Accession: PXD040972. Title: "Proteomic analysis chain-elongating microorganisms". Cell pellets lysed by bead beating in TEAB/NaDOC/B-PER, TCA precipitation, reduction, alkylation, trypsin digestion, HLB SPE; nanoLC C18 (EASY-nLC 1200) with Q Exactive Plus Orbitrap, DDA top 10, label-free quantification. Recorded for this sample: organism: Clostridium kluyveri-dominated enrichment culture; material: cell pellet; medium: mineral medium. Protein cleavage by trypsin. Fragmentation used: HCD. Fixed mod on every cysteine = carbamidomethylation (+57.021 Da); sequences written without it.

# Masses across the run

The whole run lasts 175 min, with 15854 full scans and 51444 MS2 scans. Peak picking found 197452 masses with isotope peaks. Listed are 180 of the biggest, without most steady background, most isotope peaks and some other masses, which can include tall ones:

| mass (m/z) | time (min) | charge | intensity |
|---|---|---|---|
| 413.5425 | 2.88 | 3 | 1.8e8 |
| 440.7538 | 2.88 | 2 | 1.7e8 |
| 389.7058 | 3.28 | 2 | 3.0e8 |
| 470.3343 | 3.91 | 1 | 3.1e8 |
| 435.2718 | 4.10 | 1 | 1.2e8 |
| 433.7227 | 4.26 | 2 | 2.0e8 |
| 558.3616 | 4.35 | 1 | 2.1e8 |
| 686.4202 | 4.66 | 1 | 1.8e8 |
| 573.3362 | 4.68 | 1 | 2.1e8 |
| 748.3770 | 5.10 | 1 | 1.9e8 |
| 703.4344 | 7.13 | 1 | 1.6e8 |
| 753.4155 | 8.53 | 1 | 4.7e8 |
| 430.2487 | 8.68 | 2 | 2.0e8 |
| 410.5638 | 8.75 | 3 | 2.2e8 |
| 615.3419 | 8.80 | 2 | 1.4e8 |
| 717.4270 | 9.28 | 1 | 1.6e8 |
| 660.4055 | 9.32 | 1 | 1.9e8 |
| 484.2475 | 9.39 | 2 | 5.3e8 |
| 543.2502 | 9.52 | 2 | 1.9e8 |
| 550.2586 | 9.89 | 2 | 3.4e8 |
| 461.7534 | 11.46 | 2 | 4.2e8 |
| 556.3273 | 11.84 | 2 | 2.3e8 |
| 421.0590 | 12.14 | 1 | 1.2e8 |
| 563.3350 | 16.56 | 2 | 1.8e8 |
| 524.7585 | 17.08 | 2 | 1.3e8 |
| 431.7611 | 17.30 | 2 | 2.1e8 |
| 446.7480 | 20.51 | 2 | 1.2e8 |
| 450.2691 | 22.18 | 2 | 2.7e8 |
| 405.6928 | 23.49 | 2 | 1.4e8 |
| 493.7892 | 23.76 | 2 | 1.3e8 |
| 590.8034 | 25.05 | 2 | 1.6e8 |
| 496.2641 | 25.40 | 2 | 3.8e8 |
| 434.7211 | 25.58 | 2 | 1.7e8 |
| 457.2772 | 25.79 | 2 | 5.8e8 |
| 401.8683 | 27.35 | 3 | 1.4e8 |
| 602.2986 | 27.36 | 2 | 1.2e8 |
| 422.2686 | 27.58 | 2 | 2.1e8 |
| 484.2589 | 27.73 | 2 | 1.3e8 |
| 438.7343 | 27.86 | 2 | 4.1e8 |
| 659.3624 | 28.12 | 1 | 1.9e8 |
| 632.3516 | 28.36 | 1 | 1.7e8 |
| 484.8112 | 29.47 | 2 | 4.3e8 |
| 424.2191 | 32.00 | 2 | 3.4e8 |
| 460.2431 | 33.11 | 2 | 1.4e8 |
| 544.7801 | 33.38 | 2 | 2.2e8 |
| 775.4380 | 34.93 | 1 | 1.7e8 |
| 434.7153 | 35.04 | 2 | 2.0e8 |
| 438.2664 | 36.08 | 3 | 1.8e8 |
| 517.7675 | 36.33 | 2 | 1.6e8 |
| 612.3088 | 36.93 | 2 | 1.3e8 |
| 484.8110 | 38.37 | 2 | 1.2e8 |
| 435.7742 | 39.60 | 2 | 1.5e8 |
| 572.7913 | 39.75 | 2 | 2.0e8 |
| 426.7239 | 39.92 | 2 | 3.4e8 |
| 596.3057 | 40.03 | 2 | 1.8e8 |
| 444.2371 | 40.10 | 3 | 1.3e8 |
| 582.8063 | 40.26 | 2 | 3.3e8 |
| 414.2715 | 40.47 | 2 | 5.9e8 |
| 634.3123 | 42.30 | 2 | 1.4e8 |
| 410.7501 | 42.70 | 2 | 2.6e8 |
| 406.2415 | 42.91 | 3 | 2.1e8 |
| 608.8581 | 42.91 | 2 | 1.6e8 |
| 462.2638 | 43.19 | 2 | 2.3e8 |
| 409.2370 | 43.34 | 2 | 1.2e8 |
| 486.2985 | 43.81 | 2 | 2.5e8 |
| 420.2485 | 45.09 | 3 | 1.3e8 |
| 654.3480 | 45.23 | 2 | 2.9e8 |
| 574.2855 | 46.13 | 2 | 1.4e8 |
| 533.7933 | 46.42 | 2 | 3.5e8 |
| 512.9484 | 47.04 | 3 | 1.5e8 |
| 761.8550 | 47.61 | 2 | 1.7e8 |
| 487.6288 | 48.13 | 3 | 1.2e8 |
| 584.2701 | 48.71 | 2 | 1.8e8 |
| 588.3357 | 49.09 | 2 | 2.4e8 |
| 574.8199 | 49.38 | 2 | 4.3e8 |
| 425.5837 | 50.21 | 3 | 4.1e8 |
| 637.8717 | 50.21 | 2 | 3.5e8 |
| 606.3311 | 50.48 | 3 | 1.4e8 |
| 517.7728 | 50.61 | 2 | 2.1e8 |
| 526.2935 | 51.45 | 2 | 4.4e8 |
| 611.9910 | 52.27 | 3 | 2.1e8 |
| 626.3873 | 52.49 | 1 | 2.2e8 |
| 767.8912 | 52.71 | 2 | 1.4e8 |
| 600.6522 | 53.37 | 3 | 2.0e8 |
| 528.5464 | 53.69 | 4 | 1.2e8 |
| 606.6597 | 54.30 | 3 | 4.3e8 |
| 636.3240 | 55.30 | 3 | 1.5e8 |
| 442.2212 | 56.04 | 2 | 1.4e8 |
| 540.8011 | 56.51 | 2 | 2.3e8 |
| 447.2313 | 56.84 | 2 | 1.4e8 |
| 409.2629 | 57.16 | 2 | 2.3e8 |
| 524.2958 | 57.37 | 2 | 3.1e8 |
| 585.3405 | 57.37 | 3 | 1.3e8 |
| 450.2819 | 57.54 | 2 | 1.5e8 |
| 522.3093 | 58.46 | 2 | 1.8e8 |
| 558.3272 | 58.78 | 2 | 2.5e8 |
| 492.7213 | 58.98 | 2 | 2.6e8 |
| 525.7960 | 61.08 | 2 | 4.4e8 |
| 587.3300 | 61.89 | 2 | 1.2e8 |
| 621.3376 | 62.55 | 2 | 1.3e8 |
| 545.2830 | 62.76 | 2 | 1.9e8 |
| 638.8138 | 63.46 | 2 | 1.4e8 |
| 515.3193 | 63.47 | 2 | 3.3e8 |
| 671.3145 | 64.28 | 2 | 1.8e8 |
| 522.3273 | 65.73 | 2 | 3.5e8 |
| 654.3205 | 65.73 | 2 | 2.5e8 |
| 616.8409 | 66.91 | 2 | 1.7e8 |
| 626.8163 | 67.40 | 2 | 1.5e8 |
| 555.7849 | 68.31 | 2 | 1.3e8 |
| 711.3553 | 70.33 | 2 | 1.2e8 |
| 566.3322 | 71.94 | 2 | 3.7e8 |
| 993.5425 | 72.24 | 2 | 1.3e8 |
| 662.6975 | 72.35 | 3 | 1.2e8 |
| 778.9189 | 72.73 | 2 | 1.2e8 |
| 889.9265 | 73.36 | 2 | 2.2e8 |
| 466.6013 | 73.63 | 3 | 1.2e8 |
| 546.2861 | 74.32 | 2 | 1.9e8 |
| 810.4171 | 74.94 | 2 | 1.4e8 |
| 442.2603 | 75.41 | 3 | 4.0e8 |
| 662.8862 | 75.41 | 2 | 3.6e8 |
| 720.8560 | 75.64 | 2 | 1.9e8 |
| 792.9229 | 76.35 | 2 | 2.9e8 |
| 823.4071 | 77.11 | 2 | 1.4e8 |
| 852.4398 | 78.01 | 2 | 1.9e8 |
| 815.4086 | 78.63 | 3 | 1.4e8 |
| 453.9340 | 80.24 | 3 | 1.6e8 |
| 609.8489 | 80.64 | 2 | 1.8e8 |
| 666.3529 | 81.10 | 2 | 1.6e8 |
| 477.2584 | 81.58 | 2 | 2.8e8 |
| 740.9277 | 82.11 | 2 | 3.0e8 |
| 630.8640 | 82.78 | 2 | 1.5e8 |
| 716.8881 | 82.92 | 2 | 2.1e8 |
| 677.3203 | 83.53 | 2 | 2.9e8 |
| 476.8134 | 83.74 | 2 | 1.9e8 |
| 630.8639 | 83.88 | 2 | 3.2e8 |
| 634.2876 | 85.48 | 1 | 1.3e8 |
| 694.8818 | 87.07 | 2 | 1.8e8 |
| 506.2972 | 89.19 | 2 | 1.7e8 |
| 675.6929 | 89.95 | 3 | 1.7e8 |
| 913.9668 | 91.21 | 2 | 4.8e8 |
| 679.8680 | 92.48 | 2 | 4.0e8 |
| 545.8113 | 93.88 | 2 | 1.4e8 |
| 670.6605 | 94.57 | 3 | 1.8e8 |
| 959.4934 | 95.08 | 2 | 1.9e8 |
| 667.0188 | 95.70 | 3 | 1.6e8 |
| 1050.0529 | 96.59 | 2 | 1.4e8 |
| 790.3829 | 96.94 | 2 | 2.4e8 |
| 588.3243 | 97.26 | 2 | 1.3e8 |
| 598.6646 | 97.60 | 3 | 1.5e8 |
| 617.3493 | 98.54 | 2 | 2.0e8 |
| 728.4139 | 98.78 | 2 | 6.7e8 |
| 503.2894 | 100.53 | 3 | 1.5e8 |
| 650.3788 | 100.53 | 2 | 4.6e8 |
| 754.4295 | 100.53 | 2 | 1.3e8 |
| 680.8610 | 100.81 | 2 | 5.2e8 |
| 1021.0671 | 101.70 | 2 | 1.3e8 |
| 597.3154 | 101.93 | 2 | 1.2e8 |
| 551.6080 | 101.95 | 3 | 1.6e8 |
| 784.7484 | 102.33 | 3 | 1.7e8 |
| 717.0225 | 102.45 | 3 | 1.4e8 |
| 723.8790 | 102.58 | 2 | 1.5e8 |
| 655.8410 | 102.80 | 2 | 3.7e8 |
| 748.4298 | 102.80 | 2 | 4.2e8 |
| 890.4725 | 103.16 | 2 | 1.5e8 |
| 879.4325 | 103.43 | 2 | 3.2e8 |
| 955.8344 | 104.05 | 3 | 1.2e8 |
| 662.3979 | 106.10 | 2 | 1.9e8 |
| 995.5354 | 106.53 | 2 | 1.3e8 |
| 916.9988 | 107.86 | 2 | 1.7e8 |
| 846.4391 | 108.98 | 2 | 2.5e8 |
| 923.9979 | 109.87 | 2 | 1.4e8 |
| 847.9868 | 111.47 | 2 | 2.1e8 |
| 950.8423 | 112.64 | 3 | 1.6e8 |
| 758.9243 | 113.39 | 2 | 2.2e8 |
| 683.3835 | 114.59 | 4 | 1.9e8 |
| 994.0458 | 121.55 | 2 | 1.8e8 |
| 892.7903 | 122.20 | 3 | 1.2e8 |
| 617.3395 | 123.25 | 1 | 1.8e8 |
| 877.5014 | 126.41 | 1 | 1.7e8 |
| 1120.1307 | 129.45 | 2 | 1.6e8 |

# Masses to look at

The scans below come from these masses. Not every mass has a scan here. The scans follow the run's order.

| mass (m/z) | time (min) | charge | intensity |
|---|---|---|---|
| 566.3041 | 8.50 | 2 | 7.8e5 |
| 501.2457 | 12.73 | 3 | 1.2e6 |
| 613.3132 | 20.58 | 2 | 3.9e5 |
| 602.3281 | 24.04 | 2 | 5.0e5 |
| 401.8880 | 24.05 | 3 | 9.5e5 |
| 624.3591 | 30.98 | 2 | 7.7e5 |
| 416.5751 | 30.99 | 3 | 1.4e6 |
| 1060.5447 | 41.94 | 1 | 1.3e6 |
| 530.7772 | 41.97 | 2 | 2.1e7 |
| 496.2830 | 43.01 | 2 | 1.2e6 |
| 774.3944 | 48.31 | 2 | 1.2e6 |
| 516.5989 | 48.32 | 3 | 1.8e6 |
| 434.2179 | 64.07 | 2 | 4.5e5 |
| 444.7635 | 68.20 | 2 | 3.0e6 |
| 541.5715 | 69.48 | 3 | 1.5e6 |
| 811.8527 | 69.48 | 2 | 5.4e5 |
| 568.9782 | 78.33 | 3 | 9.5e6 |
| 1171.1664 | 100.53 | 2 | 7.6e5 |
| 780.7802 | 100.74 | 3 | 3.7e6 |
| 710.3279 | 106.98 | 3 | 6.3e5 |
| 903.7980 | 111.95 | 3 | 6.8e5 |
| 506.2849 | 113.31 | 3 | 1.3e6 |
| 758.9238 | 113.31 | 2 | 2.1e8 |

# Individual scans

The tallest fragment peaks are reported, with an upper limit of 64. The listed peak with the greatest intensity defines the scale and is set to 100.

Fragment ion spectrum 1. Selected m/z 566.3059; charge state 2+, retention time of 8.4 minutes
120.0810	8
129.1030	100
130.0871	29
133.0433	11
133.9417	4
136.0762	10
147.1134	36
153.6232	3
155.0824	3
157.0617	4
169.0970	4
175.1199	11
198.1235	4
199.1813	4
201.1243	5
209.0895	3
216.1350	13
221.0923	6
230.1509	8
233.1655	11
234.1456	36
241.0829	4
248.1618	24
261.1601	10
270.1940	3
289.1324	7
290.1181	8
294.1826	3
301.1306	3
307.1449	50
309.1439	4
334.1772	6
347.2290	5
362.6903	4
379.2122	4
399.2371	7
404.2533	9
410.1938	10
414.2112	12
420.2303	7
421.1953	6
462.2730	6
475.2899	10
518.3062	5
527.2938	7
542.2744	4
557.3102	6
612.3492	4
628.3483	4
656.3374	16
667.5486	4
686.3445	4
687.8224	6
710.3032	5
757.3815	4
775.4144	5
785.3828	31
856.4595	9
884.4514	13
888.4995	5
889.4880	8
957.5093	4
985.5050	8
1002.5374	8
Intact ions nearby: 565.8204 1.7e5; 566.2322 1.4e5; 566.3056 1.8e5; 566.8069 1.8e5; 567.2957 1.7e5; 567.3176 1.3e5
ID: RLEQEEVTK
Conf.: 0.99
Lower-ranked matches: n/a
Assigned peaks: y1 147.11 | y2 248.16 | y3 347.23 | b2 270.19 | b3 399.24 | b4 527.29 | b5 656.34 | b6 785.38 | b7 884.45 | b8 985.51 | y1-H2O 129.10 | y1-NH3 130.09 | y2-H2O 230.15 | a5 628.35 | a7 856.46 | a8 957.51

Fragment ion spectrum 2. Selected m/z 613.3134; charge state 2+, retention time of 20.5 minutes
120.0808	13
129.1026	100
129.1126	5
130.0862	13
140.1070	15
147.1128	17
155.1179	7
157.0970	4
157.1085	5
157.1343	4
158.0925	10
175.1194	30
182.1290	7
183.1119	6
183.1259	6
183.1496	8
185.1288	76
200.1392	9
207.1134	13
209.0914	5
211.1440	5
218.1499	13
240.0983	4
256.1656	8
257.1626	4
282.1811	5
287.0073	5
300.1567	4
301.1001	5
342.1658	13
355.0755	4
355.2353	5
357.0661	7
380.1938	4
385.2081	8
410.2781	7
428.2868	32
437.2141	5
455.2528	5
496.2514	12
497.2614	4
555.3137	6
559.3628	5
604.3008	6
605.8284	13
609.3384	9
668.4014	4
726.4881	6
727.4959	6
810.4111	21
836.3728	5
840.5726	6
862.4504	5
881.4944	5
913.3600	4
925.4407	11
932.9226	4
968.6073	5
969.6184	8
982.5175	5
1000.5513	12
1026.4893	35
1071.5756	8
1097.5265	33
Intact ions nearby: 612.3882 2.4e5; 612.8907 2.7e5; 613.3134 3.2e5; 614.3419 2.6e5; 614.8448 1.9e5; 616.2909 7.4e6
ID: KATDSNISSFR
Conf.: 0.99
Lower-ranked matches: n/a
Assigned peaks: y1 175.12 | y4 496.25 | y5 609.34 | y7 810.41 | y8 925.44 | y9 1026.49 | y10 1097.53 | b2 200.14 | y1-H2O 157.11 | y1-NH3 158.09 | b2-H2O 182.13 | b2-NH3 183.11 | imm(F) 120.08 | imm(R) 129.11

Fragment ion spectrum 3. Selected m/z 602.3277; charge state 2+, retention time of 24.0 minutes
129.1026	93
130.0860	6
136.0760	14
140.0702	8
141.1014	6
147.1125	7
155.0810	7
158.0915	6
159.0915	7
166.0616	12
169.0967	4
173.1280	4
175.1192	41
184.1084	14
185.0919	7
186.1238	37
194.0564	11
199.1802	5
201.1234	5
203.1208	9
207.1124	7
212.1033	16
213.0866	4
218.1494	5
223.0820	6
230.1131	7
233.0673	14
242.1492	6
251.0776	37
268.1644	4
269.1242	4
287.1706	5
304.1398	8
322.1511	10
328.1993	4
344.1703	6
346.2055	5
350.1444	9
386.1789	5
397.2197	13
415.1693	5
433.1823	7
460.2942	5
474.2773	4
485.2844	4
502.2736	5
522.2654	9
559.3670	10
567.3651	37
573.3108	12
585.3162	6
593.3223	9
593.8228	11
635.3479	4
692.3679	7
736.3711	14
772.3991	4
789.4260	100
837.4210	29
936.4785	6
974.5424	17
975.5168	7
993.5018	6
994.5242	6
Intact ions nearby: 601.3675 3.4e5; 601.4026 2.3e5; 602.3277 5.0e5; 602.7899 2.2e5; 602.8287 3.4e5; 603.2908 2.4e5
ID: QTGKPGIFAER
Conf.: 0.99
Lower-ranked matches: n/a
Assigned peaks: y1 175.12 | y4 522.27 | y5 635.35 | y6 692.37 | y7 789.43 | y9 974.54 | b2 230.11 | y1-NH3 158.09 | y7-NH3 772.40 | b2-H2O 212.10 | b2-NH3 213.09 | b3-H2O 269.12 | b4-H2O 397.22 | precursor-H2O++ 593.32 | precursor-NH3++ 593.82 | PGI internal 268.16 | TGK internal 287.17

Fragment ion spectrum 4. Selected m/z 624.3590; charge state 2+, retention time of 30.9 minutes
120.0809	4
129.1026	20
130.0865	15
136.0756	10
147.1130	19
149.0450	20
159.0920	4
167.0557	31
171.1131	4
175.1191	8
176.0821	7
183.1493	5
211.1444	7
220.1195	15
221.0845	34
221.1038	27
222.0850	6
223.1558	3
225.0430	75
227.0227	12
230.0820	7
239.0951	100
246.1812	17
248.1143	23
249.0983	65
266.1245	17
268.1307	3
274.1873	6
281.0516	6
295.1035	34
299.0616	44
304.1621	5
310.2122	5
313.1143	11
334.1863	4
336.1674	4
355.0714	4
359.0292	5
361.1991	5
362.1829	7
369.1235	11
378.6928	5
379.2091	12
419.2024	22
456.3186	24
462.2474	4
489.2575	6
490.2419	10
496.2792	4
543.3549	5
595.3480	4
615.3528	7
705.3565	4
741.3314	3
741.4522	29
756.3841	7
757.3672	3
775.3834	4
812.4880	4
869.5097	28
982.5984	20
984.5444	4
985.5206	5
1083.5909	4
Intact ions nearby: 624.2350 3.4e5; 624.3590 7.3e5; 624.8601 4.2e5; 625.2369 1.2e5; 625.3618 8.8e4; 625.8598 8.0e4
ID: QHIGAPTSPIVK
Conf.: 0.99
Lower-ranked matches: n/a
Assigned peaks: y1 147.11 | y2 246.18 | y4 456.32 | y5 543.35 | y7 741.45 | y8 812.49 | y9 869.51 | y10 982.60 | b2 266.12 | b3 379.21 | y1-H2O 129.10 | y1-NH3 130.09 | b2-H2O 248.11 | b2-NH3 249.10 | b3-H2O 361.20 | b3-NH3 362.18 | b4-NH3 419.20 | b5-H2O 489.26 | b5-NH3 490.24 | b11-H2O 1083.59 | precursor-H2O++ 615.35 | PIV internal 310.21 | PTSPI internal 496.28 | PTSPIV internal 595.35

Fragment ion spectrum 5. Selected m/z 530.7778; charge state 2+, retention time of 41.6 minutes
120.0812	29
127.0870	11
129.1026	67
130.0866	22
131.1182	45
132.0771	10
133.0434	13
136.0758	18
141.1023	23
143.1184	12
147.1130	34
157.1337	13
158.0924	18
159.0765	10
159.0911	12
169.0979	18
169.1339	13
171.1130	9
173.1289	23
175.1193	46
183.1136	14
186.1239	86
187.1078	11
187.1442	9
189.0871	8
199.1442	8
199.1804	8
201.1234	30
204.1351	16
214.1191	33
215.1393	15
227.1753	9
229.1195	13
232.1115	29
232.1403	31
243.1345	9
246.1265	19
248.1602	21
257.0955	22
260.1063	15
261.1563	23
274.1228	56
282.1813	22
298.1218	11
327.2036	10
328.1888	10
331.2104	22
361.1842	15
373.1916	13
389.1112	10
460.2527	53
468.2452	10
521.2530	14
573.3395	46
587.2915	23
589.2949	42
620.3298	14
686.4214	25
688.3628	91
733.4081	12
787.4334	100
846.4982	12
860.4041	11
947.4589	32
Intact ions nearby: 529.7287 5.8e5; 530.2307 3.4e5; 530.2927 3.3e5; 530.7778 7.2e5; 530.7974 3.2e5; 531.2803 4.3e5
ID: ICVVEVEGR
Conf.: 0.99
Lower-ranked matches: n/a
Assigned peaks: y1 175.12 | y2 232.14 | y3 361.18 | y4 460.25 | y5 589.29 | y6 688.36 | y7 787.43 | y8 947.46 | b2 274.12 | b3 373.19 | y1-NH3 158.09 | a2 246.13 | VVE internal 328.19 | imm(C(cam)) 133.04

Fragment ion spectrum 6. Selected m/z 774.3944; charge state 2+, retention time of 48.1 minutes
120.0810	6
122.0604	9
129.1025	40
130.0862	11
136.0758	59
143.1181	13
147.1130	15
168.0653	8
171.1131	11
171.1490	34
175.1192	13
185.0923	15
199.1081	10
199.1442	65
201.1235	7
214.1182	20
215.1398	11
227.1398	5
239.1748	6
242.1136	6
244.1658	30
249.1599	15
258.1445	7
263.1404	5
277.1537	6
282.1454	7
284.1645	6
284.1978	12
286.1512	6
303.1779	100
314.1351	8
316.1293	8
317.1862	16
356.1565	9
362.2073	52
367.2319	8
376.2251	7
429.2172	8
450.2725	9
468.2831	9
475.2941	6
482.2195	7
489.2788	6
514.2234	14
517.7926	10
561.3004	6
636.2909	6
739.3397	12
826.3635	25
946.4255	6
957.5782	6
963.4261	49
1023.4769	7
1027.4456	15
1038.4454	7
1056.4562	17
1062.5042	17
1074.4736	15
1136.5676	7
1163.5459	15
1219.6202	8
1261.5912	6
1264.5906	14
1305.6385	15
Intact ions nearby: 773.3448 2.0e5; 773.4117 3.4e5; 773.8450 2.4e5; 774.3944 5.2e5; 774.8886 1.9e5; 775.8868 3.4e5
ID: GLITTVHSYTGDQR
Conf.: 0.99
Lower-ranked matches: n/a
Assigned peaks: y1 175.12 | y2 303.18 | y6 739.34 | y7 826.36 | y8 963.43 | y8++ 482.22 | y9 1062.50 | y10 1163.55 | y11 1264.59 | b2 171.11 | b3 284.20 | y2-NH3 286.15 | b4-H2O 367.23 | b5-H2O 468.28 | a2 143.12 | imm(Y) 136.08

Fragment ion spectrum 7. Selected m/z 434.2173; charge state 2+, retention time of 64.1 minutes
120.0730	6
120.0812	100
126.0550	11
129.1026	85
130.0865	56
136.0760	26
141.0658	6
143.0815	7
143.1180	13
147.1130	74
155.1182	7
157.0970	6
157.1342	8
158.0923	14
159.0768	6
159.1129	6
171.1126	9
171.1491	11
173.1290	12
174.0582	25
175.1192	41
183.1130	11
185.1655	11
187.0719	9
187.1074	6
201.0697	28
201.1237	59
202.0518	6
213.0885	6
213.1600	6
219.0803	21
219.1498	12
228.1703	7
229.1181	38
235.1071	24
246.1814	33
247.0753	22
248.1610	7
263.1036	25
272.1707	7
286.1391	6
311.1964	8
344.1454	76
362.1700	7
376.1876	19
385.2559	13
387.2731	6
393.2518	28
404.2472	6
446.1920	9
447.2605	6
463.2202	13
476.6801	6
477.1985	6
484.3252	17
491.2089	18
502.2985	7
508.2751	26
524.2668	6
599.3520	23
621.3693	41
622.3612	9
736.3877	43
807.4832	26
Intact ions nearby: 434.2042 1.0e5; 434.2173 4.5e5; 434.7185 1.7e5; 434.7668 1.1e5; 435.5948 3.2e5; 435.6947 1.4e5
ID: MDIDFVK
Conf.: 0.99
Lower-ranked matches: n/a
Assigned peaks: y1 147.11 | y2 246.18 | y3 393.25 | y4 508.28 | y6 736.39 | b2 247.08 | y1-H2O 129.10 | y1-NH3 130.09 | y2-H2O 228.17 | a2 219.08 | DID internal 344.15 | DFV internal 362.17 | IDF internal 376.19 | imm(F) 120.08

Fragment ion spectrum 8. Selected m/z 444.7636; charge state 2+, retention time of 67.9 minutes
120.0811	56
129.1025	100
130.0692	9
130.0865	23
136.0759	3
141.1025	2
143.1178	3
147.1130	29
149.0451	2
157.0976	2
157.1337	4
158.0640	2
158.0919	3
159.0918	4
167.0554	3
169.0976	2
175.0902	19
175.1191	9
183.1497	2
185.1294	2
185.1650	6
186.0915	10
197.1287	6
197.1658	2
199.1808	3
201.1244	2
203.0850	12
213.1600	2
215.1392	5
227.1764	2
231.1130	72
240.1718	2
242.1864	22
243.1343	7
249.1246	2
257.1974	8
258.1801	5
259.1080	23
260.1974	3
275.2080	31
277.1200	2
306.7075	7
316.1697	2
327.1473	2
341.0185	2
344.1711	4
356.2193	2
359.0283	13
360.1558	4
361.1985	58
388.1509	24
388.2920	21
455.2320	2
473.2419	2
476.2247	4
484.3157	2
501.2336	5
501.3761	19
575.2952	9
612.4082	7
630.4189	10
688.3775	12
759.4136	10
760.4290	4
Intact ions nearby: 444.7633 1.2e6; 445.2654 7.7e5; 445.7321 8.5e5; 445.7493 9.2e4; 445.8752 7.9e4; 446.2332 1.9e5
ID: [Gln->pyro-Glu]-QFELLKK
Conf.: 0.98
Lower-ranked matches: n/a
Assigned peaks: y1 147.11 | y2 275.21 | y3 388.29 | y4 501.38 | y5 630.42 | b2 259.11 | b3 388.15 | b4 501.23 | y1-H2O 129.10 | y1-NH3 130.09 | y2-H2O 257.20 | y2-NH3 258.18 | y5-H2O 612.41 | y5-H2O++ 306.71 | a2 231.11 | a3 360.16 | a4 473.24 | LL-CO internal 199.18 | EL-CO internal 215.14 | LL internal 227.18 | LK internal 242.19 | EL internal 243.13 | FE-CO internal 249.12 | FE internal 277.12 | ELL internal 356.22 | ELLK internal 484.32 | imm(F) 120.08
Apparently also in the isolation window: MAIVDWR/2 at m/z 445.73, with y1 175.12 | b2 203.09 | b3 316.17 | y2 361.20 | y3 476.22 | y4 575.30 | y5 688.38 | y6 759.41

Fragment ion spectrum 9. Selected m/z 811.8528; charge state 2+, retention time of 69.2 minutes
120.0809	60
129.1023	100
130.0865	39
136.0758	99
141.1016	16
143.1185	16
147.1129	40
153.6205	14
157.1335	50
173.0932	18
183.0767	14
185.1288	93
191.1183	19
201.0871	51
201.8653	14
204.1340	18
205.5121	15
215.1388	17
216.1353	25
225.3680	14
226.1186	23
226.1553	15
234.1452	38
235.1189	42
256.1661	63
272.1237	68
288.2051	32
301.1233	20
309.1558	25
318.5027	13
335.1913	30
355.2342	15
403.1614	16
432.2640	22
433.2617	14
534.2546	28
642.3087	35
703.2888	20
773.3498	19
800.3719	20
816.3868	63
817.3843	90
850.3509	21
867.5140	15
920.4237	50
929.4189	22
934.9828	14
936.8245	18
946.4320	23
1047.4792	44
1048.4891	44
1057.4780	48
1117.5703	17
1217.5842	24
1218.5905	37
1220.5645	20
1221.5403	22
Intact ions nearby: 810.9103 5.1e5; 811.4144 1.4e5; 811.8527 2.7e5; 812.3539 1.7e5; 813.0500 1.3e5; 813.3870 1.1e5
ID: EAAMYHFMSGYTSK
Conf.: 0.99
Lower-ranked matches: n/a
Assigned peaks: y1 147.11 | y2 234.15 | y3 335.19 | y6 642.31 | y7 773.35 | y8 920.42 | y9 1057.48 | b2 201.09 | b3 272.12 | b4 403.16 | b6 703.29 | b7 850.35 | y1-H2O 129.10 | y1-NH3 130.09 | y2-H2O 216.14 | b2-H2O 183.08 | a2 173.09 | imm(F) 120.08 | imm(Y) 136.08

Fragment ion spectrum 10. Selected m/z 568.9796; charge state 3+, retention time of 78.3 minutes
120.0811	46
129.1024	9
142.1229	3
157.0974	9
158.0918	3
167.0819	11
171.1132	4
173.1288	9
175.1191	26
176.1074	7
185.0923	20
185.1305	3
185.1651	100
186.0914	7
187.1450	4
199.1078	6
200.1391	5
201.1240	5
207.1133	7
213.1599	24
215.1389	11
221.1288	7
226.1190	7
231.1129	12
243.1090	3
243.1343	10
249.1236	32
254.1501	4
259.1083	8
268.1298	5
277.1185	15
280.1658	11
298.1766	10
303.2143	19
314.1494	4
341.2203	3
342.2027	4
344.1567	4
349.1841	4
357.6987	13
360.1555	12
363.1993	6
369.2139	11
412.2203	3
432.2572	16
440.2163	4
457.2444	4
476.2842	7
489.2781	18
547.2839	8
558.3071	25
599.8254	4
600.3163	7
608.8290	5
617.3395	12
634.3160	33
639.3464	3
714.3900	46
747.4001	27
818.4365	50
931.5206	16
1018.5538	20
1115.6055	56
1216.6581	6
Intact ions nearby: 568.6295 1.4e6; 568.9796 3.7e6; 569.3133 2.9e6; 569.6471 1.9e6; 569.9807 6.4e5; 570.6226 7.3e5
ID: VIEFTPSIALSDEKR
Conf.: 0.99
Lower-ranked matches: n/a
Assigned peaks: y1 175.12 | y2 303.21 | y3 432.26 | y4 547.28 | y5 634.32 | y6 747.40 | y7 818.44 | y8 931.52 | y9 1018.55 | y10 1115.61 | y10++ 558.31 | y11 1216.66 | y11++ 608.83 | b2 213.16 | b3 342.20 | y1-NH3 158.09 | y11-H2O++ 599.83 | y11-NH3++ 600.32 | a2 185.17 | PS-CO internal 157.10 | PS-H2O internal 167.08 | TP-CO internal 171.11 | SI-CO internal 173.13 | PS internal 185.09 | IA internal 185.13 | TP internal 199.11 | SI internal 201.12 | IE-CO internal 215.14 | FT-CO internal 221.13 | FT-H2O internal 231.11 | IE internal 243.13 | FT internal 249.12 | EF-H2O internal 259.11 | EF internal 277.12 | PSI-H2O internal 280.17 | PSI internal 298.18 | PSIA internal 369.21 | imm(F) 120.08

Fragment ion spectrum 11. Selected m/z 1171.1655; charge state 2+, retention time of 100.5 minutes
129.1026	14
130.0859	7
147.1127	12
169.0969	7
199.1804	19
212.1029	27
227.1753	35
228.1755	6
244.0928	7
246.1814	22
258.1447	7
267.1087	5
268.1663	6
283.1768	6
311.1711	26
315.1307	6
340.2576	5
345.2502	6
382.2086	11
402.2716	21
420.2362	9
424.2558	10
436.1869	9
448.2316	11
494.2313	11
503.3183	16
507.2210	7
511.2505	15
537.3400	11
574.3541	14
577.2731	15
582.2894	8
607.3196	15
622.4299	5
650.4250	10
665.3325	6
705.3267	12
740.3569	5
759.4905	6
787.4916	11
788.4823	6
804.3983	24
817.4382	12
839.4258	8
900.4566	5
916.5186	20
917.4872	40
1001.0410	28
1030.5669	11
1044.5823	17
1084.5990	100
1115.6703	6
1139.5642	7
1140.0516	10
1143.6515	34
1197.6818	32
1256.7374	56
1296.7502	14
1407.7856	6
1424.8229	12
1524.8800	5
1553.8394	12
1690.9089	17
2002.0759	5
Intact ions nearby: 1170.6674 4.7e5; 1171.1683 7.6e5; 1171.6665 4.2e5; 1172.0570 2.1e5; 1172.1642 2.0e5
ID: LLLPNVHEQVIPAVNEATGVVK via the M+1 peak
Conf.: 0.99
Lower-ranked matches: n/a
Assigned peaks: y1 147.11 | y2 246.18 | y3 345.25 | y4 402.27 | y5 503.32 | y6 574.35 | y8 817.44 | y11 1084.60 | y12 1197.68 | y13 1296.75 | y15 1553.84 | y16 1690.91 | y19++ 1001.04 | b2 227.18 | b3 340.26 | b6 650.43 | b8 916.52 | b9 1044.58 | b10 1143.65 | b11 1256.74 | b13 1424.82 | y1-H2O 129.10 | y1-NH3 130.09 | b13-NH3 1407.79 | a2 199.18 | a6 622.43 | PA internal 169.10 | PN internal 212.10 | NE internal 244.09 | TGV internal 258.14 | HE internal 267.11 | PAV internal 268.17 | PNV internal 311.17 | NEA internal 315.13 | PAVN internal 382.21 | LPNV internal 424.26 | PNVH internal 448.23 | PAVNE internal 511.25 | PNVHE internal 577.27 | PAVNEA internal 582.29 | PNVHEQ internal 705.33

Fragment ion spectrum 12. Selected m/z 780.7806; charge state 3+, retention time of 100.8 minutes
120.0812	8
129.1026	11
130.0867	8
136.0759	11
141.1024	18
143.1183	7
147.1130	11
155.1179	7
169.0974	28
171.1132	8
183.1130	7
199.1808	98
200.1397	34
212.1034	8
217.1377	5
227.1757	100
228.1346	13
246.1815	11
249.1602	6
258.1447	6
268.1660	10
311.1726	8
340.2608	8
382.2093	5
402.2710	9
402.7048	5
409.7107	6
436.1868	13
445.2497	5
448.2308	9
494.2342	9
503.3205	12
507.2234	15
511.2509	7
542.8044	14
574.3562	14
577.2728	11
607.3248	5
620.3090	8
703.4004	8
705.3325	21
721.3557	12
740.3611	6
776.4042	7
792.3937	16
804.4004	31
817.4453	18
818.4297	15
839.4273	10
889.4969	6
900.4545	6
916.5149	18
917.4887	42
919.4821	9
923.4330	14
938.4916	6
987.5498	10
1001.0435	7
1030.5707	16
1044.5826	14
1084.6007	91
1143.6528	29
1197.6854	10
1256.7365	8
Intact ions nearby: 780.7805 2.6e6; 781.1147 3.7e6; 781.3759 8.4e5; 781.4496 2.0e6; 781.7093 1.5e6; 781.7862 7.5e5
ID: LLLPNVHEQVIPAVNEATGVVK
Conf.: 0.99
Lower-ranked matches: n/a
Assigned peaks: y1 147.11 | y2 246.18 | y4 402.27 | y5 503.32 | y6 574.36 | y7 703.40 | y8 817.45 | y10 987.55 | y11 1084.60 | y11++ 542.80 | y12 1197.69 | y19++ 1001.04 | b2 227.18 | b3 340.26 | b9 1044.58 | b10 1143.65 | b11 1256.74 | y1-H2O 129.10 | y1-NH3 130.09 | a2 199.18 | PA-CO internal 141.10 | AV-CO internal 143.12 | PA internal 169.10 | AV internal 171.11 | QV-CO internal 200.14 | PN internal 212.10 | QV internal 228.13 | TGV internal 258.14 | PAV internal 268.17 | PNV internal 311.17 | PAVN internal 382.21 | PNVH internal 448.23 | VHEQ internal 494.23 | PAVNE internal 511.25 | PNVHE internal 577.27 | PNVHEQ internal 705.33

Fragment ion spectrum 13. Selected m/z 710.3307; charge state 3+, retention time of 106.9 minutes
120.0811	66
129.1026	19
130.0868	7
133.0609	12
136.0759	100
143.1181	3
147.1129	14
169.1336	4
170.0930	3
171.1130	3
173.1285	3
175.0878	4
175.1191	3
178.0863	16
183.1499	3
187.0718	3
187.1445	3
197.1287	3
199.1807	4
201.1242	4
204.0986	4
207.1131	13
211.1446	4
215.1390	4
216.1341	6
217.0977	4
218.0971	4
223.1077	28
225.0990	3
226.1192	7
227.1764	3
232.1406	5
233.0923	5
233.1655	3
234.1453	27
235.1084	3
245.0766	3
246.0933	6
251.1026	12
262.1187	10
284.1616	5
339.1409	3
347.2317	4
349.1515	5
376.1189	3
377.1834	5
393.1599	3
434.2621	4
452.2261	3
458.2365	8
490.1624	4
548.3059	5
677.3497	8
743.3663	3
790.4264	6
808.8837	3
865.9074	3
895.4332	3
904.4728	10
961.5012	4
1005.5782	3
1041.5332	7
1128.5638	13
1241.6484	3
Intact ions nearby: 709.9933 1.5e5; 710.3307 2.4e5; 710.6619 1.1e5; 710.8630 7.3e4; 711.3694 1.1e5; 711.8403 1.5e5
ID: YSFNMDEISHNIENSISK via the M+1 peak
Conf.: 0.99
Lower-ranked matches: n/a
Assigned peaks: y1 147.11 | y2 234.15 | y3 347.23 | y4 434.26 | y5 548.31 | y6 677.35 | y7 790.43 | y8 904.47 | y9 1041.53 | y10 1128.56 | y11 1241.65 | y13++ 743.37 | y14++ 808.88 | y15++ 865.91 | b2 251.10 | y1-H2O 129.10 | y1-NH3 130.09 | y2-H2O 216.13 | b2-H2O 233.09 | a2 223.11 | IS-CO internal 173.13 | IS internal 201.12 | SF-CO internal 207.11 | SF-H2O internal 217.10 | NM-CO internal 218.10 | SH internal 225.10 | SF internal 235.11 | DE internal 245.08 | NM internal 246.09 | FN internal 262.12 | SHN internal 339.14 | SFN internal 349.15 | MDE internal 376.12 | FNM internal 393.16 | ISHN internal 452.23 | NMDE internal 490.16 | imm(F) 120.08 | imm(Y) 136.08

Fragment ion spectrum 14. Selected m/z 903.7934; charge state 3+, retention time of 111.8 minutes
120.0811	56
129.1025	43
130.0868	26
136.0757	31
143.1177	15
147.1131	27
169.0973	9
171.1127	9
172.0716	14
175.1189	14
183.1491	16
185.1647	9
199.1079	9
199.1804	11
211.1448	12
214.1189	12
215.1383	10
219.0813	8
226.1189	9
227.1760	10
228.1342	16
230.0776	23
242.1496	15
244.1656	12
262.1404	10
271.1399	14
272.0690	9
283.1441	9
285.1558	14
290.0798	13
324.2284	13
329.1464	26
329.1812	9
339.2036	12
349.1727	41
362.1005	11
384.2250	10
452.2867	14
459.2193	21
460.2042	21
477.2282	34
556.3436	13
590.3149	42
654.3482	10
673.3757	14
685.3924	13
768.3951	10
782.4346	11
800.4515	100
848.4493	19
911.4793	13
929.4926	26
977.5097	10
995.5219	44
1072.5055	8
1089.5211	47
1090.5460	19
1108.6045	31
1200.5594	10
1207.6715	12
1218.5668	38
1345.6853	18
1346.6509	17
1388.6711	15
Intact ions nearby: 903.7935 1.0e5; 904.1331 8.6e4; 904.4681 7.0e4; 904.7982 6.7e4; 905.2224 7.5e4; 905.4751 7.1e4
ID: LNTKVEYFIVNGLECEPLLQSDK
Conf.: 0.90
Lower-ranked matches: n/a
Assigned peaks: y1 147.11 | y2 262.14 | y3 349.17 | y4 477.23 | y5 590.31 | y7 800.45 | y8 929.49 | y9 1089.52 | y10 1218.57 | y12 1388.67 | b2 228.13 | b3 329.18 | b5 556.34 | b6 685.39 | b7 848.45 | b8 995.52 | b9 1108.60 | b10 1207.67 | y1-H2O 129.10 | y1-NH3 130.09 | y4-H2O 459.22 | y4-NH3 460.20 | y7-H2O 782.43 | y8-H2O 911.48 | y9-NH3 1072.51 | y10-H2O 1200.56 | b8-H2O 977.51 | GL-CO internal 143.12 | GL internal 171.11 | NG internal 172.07 | PL-CO internal 183.15 | LL-CO internal 199.18 | PL internal 211.14 | VN internal 214.12 | LL internal 227.18 | LQ internal 242.15 | VNG internal 271.14 | EC-H2O internal 272.07 | NGL internal 285.16 | EC internal 290.08 | PLL internal 324.23 | IVNG internal 384.23 | PLLQ internal 452.29 | PLLQSD internal 654.35 | imm(F) 120.08 | imm(Y) 136.08

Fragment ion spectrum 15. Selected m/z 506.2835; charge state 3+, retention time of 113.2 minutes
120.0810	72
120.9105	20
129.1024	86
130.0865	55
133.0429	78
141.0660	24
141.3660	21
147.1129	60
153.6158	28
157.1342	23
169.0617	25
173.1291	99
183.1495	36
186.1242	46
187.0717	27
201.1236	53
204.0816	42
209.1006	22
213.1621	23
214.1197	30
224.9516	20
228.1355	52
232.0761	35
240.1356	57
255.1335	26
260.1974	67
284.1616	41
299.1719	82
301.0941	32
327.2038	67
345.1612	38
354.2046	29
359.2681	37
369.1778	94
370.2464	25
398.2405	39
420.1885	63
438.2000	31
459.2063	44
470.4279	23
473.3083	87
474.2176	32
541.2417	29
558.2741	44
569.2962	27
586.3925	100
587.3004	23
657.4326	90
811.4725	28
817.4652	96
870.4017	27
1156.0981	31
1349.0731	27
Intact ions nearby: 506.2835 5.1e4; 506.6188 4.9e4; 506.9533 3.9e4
ID: EGVTSLICAINVLK
Conf.: 0.99
Lower-ranked matches: n/a
Assigned peaks: y1 147.11 | y2 260.20 | y3 359.27 | y4 473.31 | y5 586.39 | y6 657.43 | y7 817.47 | b2 187.07 | b5 474.22 | b6 587.30 | y1-H2O 129.10 | y1-NH3 130.09 | b2-H2O 169.06 | b4-H2O 369.18 | b6-H2O 569.30 | AIN internal 299.17 | INV internal 327.20 | ICA internal 345.16 | AINV internal 398.24 | CAIN internal 459.21 | imm(C(cam)) 133.04

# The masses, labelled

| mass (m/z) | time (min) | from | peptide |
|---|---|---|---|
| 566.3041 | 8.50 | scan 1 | RLEQEEVTK |
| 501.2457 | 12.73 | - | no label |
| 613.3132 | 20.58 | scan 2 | KATDSNISSFR |
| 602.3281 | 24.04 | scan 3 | QTGKPGIFAER |
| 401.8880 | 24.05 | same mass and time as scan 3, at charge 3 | QTGKPGIFAER |
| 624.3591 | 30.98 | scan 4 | QHIGAPTSPIVK |
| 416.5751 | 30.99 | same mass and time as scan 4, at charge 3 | QHIGAPTSPIVK |
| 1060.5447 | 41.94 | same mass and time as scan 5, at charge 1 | ICVVEVEGR |
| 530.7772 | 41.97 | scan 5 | ICVVEVEGR |
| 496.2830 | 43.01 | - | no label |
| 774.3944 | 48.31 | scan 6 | GLITTVHSYTGDQR |
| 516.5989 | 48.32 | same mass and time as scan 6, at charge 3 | GLITTVHSYTGDQR |
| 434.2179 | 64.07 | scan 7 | MDIDFVK |
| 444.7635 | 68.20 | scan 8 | [Gln->pyro-Glu]-QFELLKK |
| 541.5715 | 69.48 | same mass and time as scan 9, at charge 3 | EAAMYHFMSGYTSK |
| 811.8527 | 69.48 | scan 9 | EAAMYHFMSGYTSK |
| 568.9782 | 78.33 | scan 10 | VIEFTPSIALSDEKR |
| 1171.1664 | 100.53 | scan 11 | LLLPNVHEQVIPAVNEATGVVK via the M+1 peak |
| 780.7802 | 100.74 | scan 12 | LLLPNVHEQVIPAVNEATGVVK |
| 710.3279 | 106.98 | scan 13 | YSFNMDEISHNIENSISK via the M+1 peak |
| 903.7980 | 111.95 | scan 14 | LNTKVEYFIVNGLECEPLLQSDK |
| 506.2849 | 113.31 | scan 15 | EGVTSLICAINVLK |
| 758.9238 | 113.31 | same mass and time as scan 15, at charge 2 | EGVTSLICAINVLK |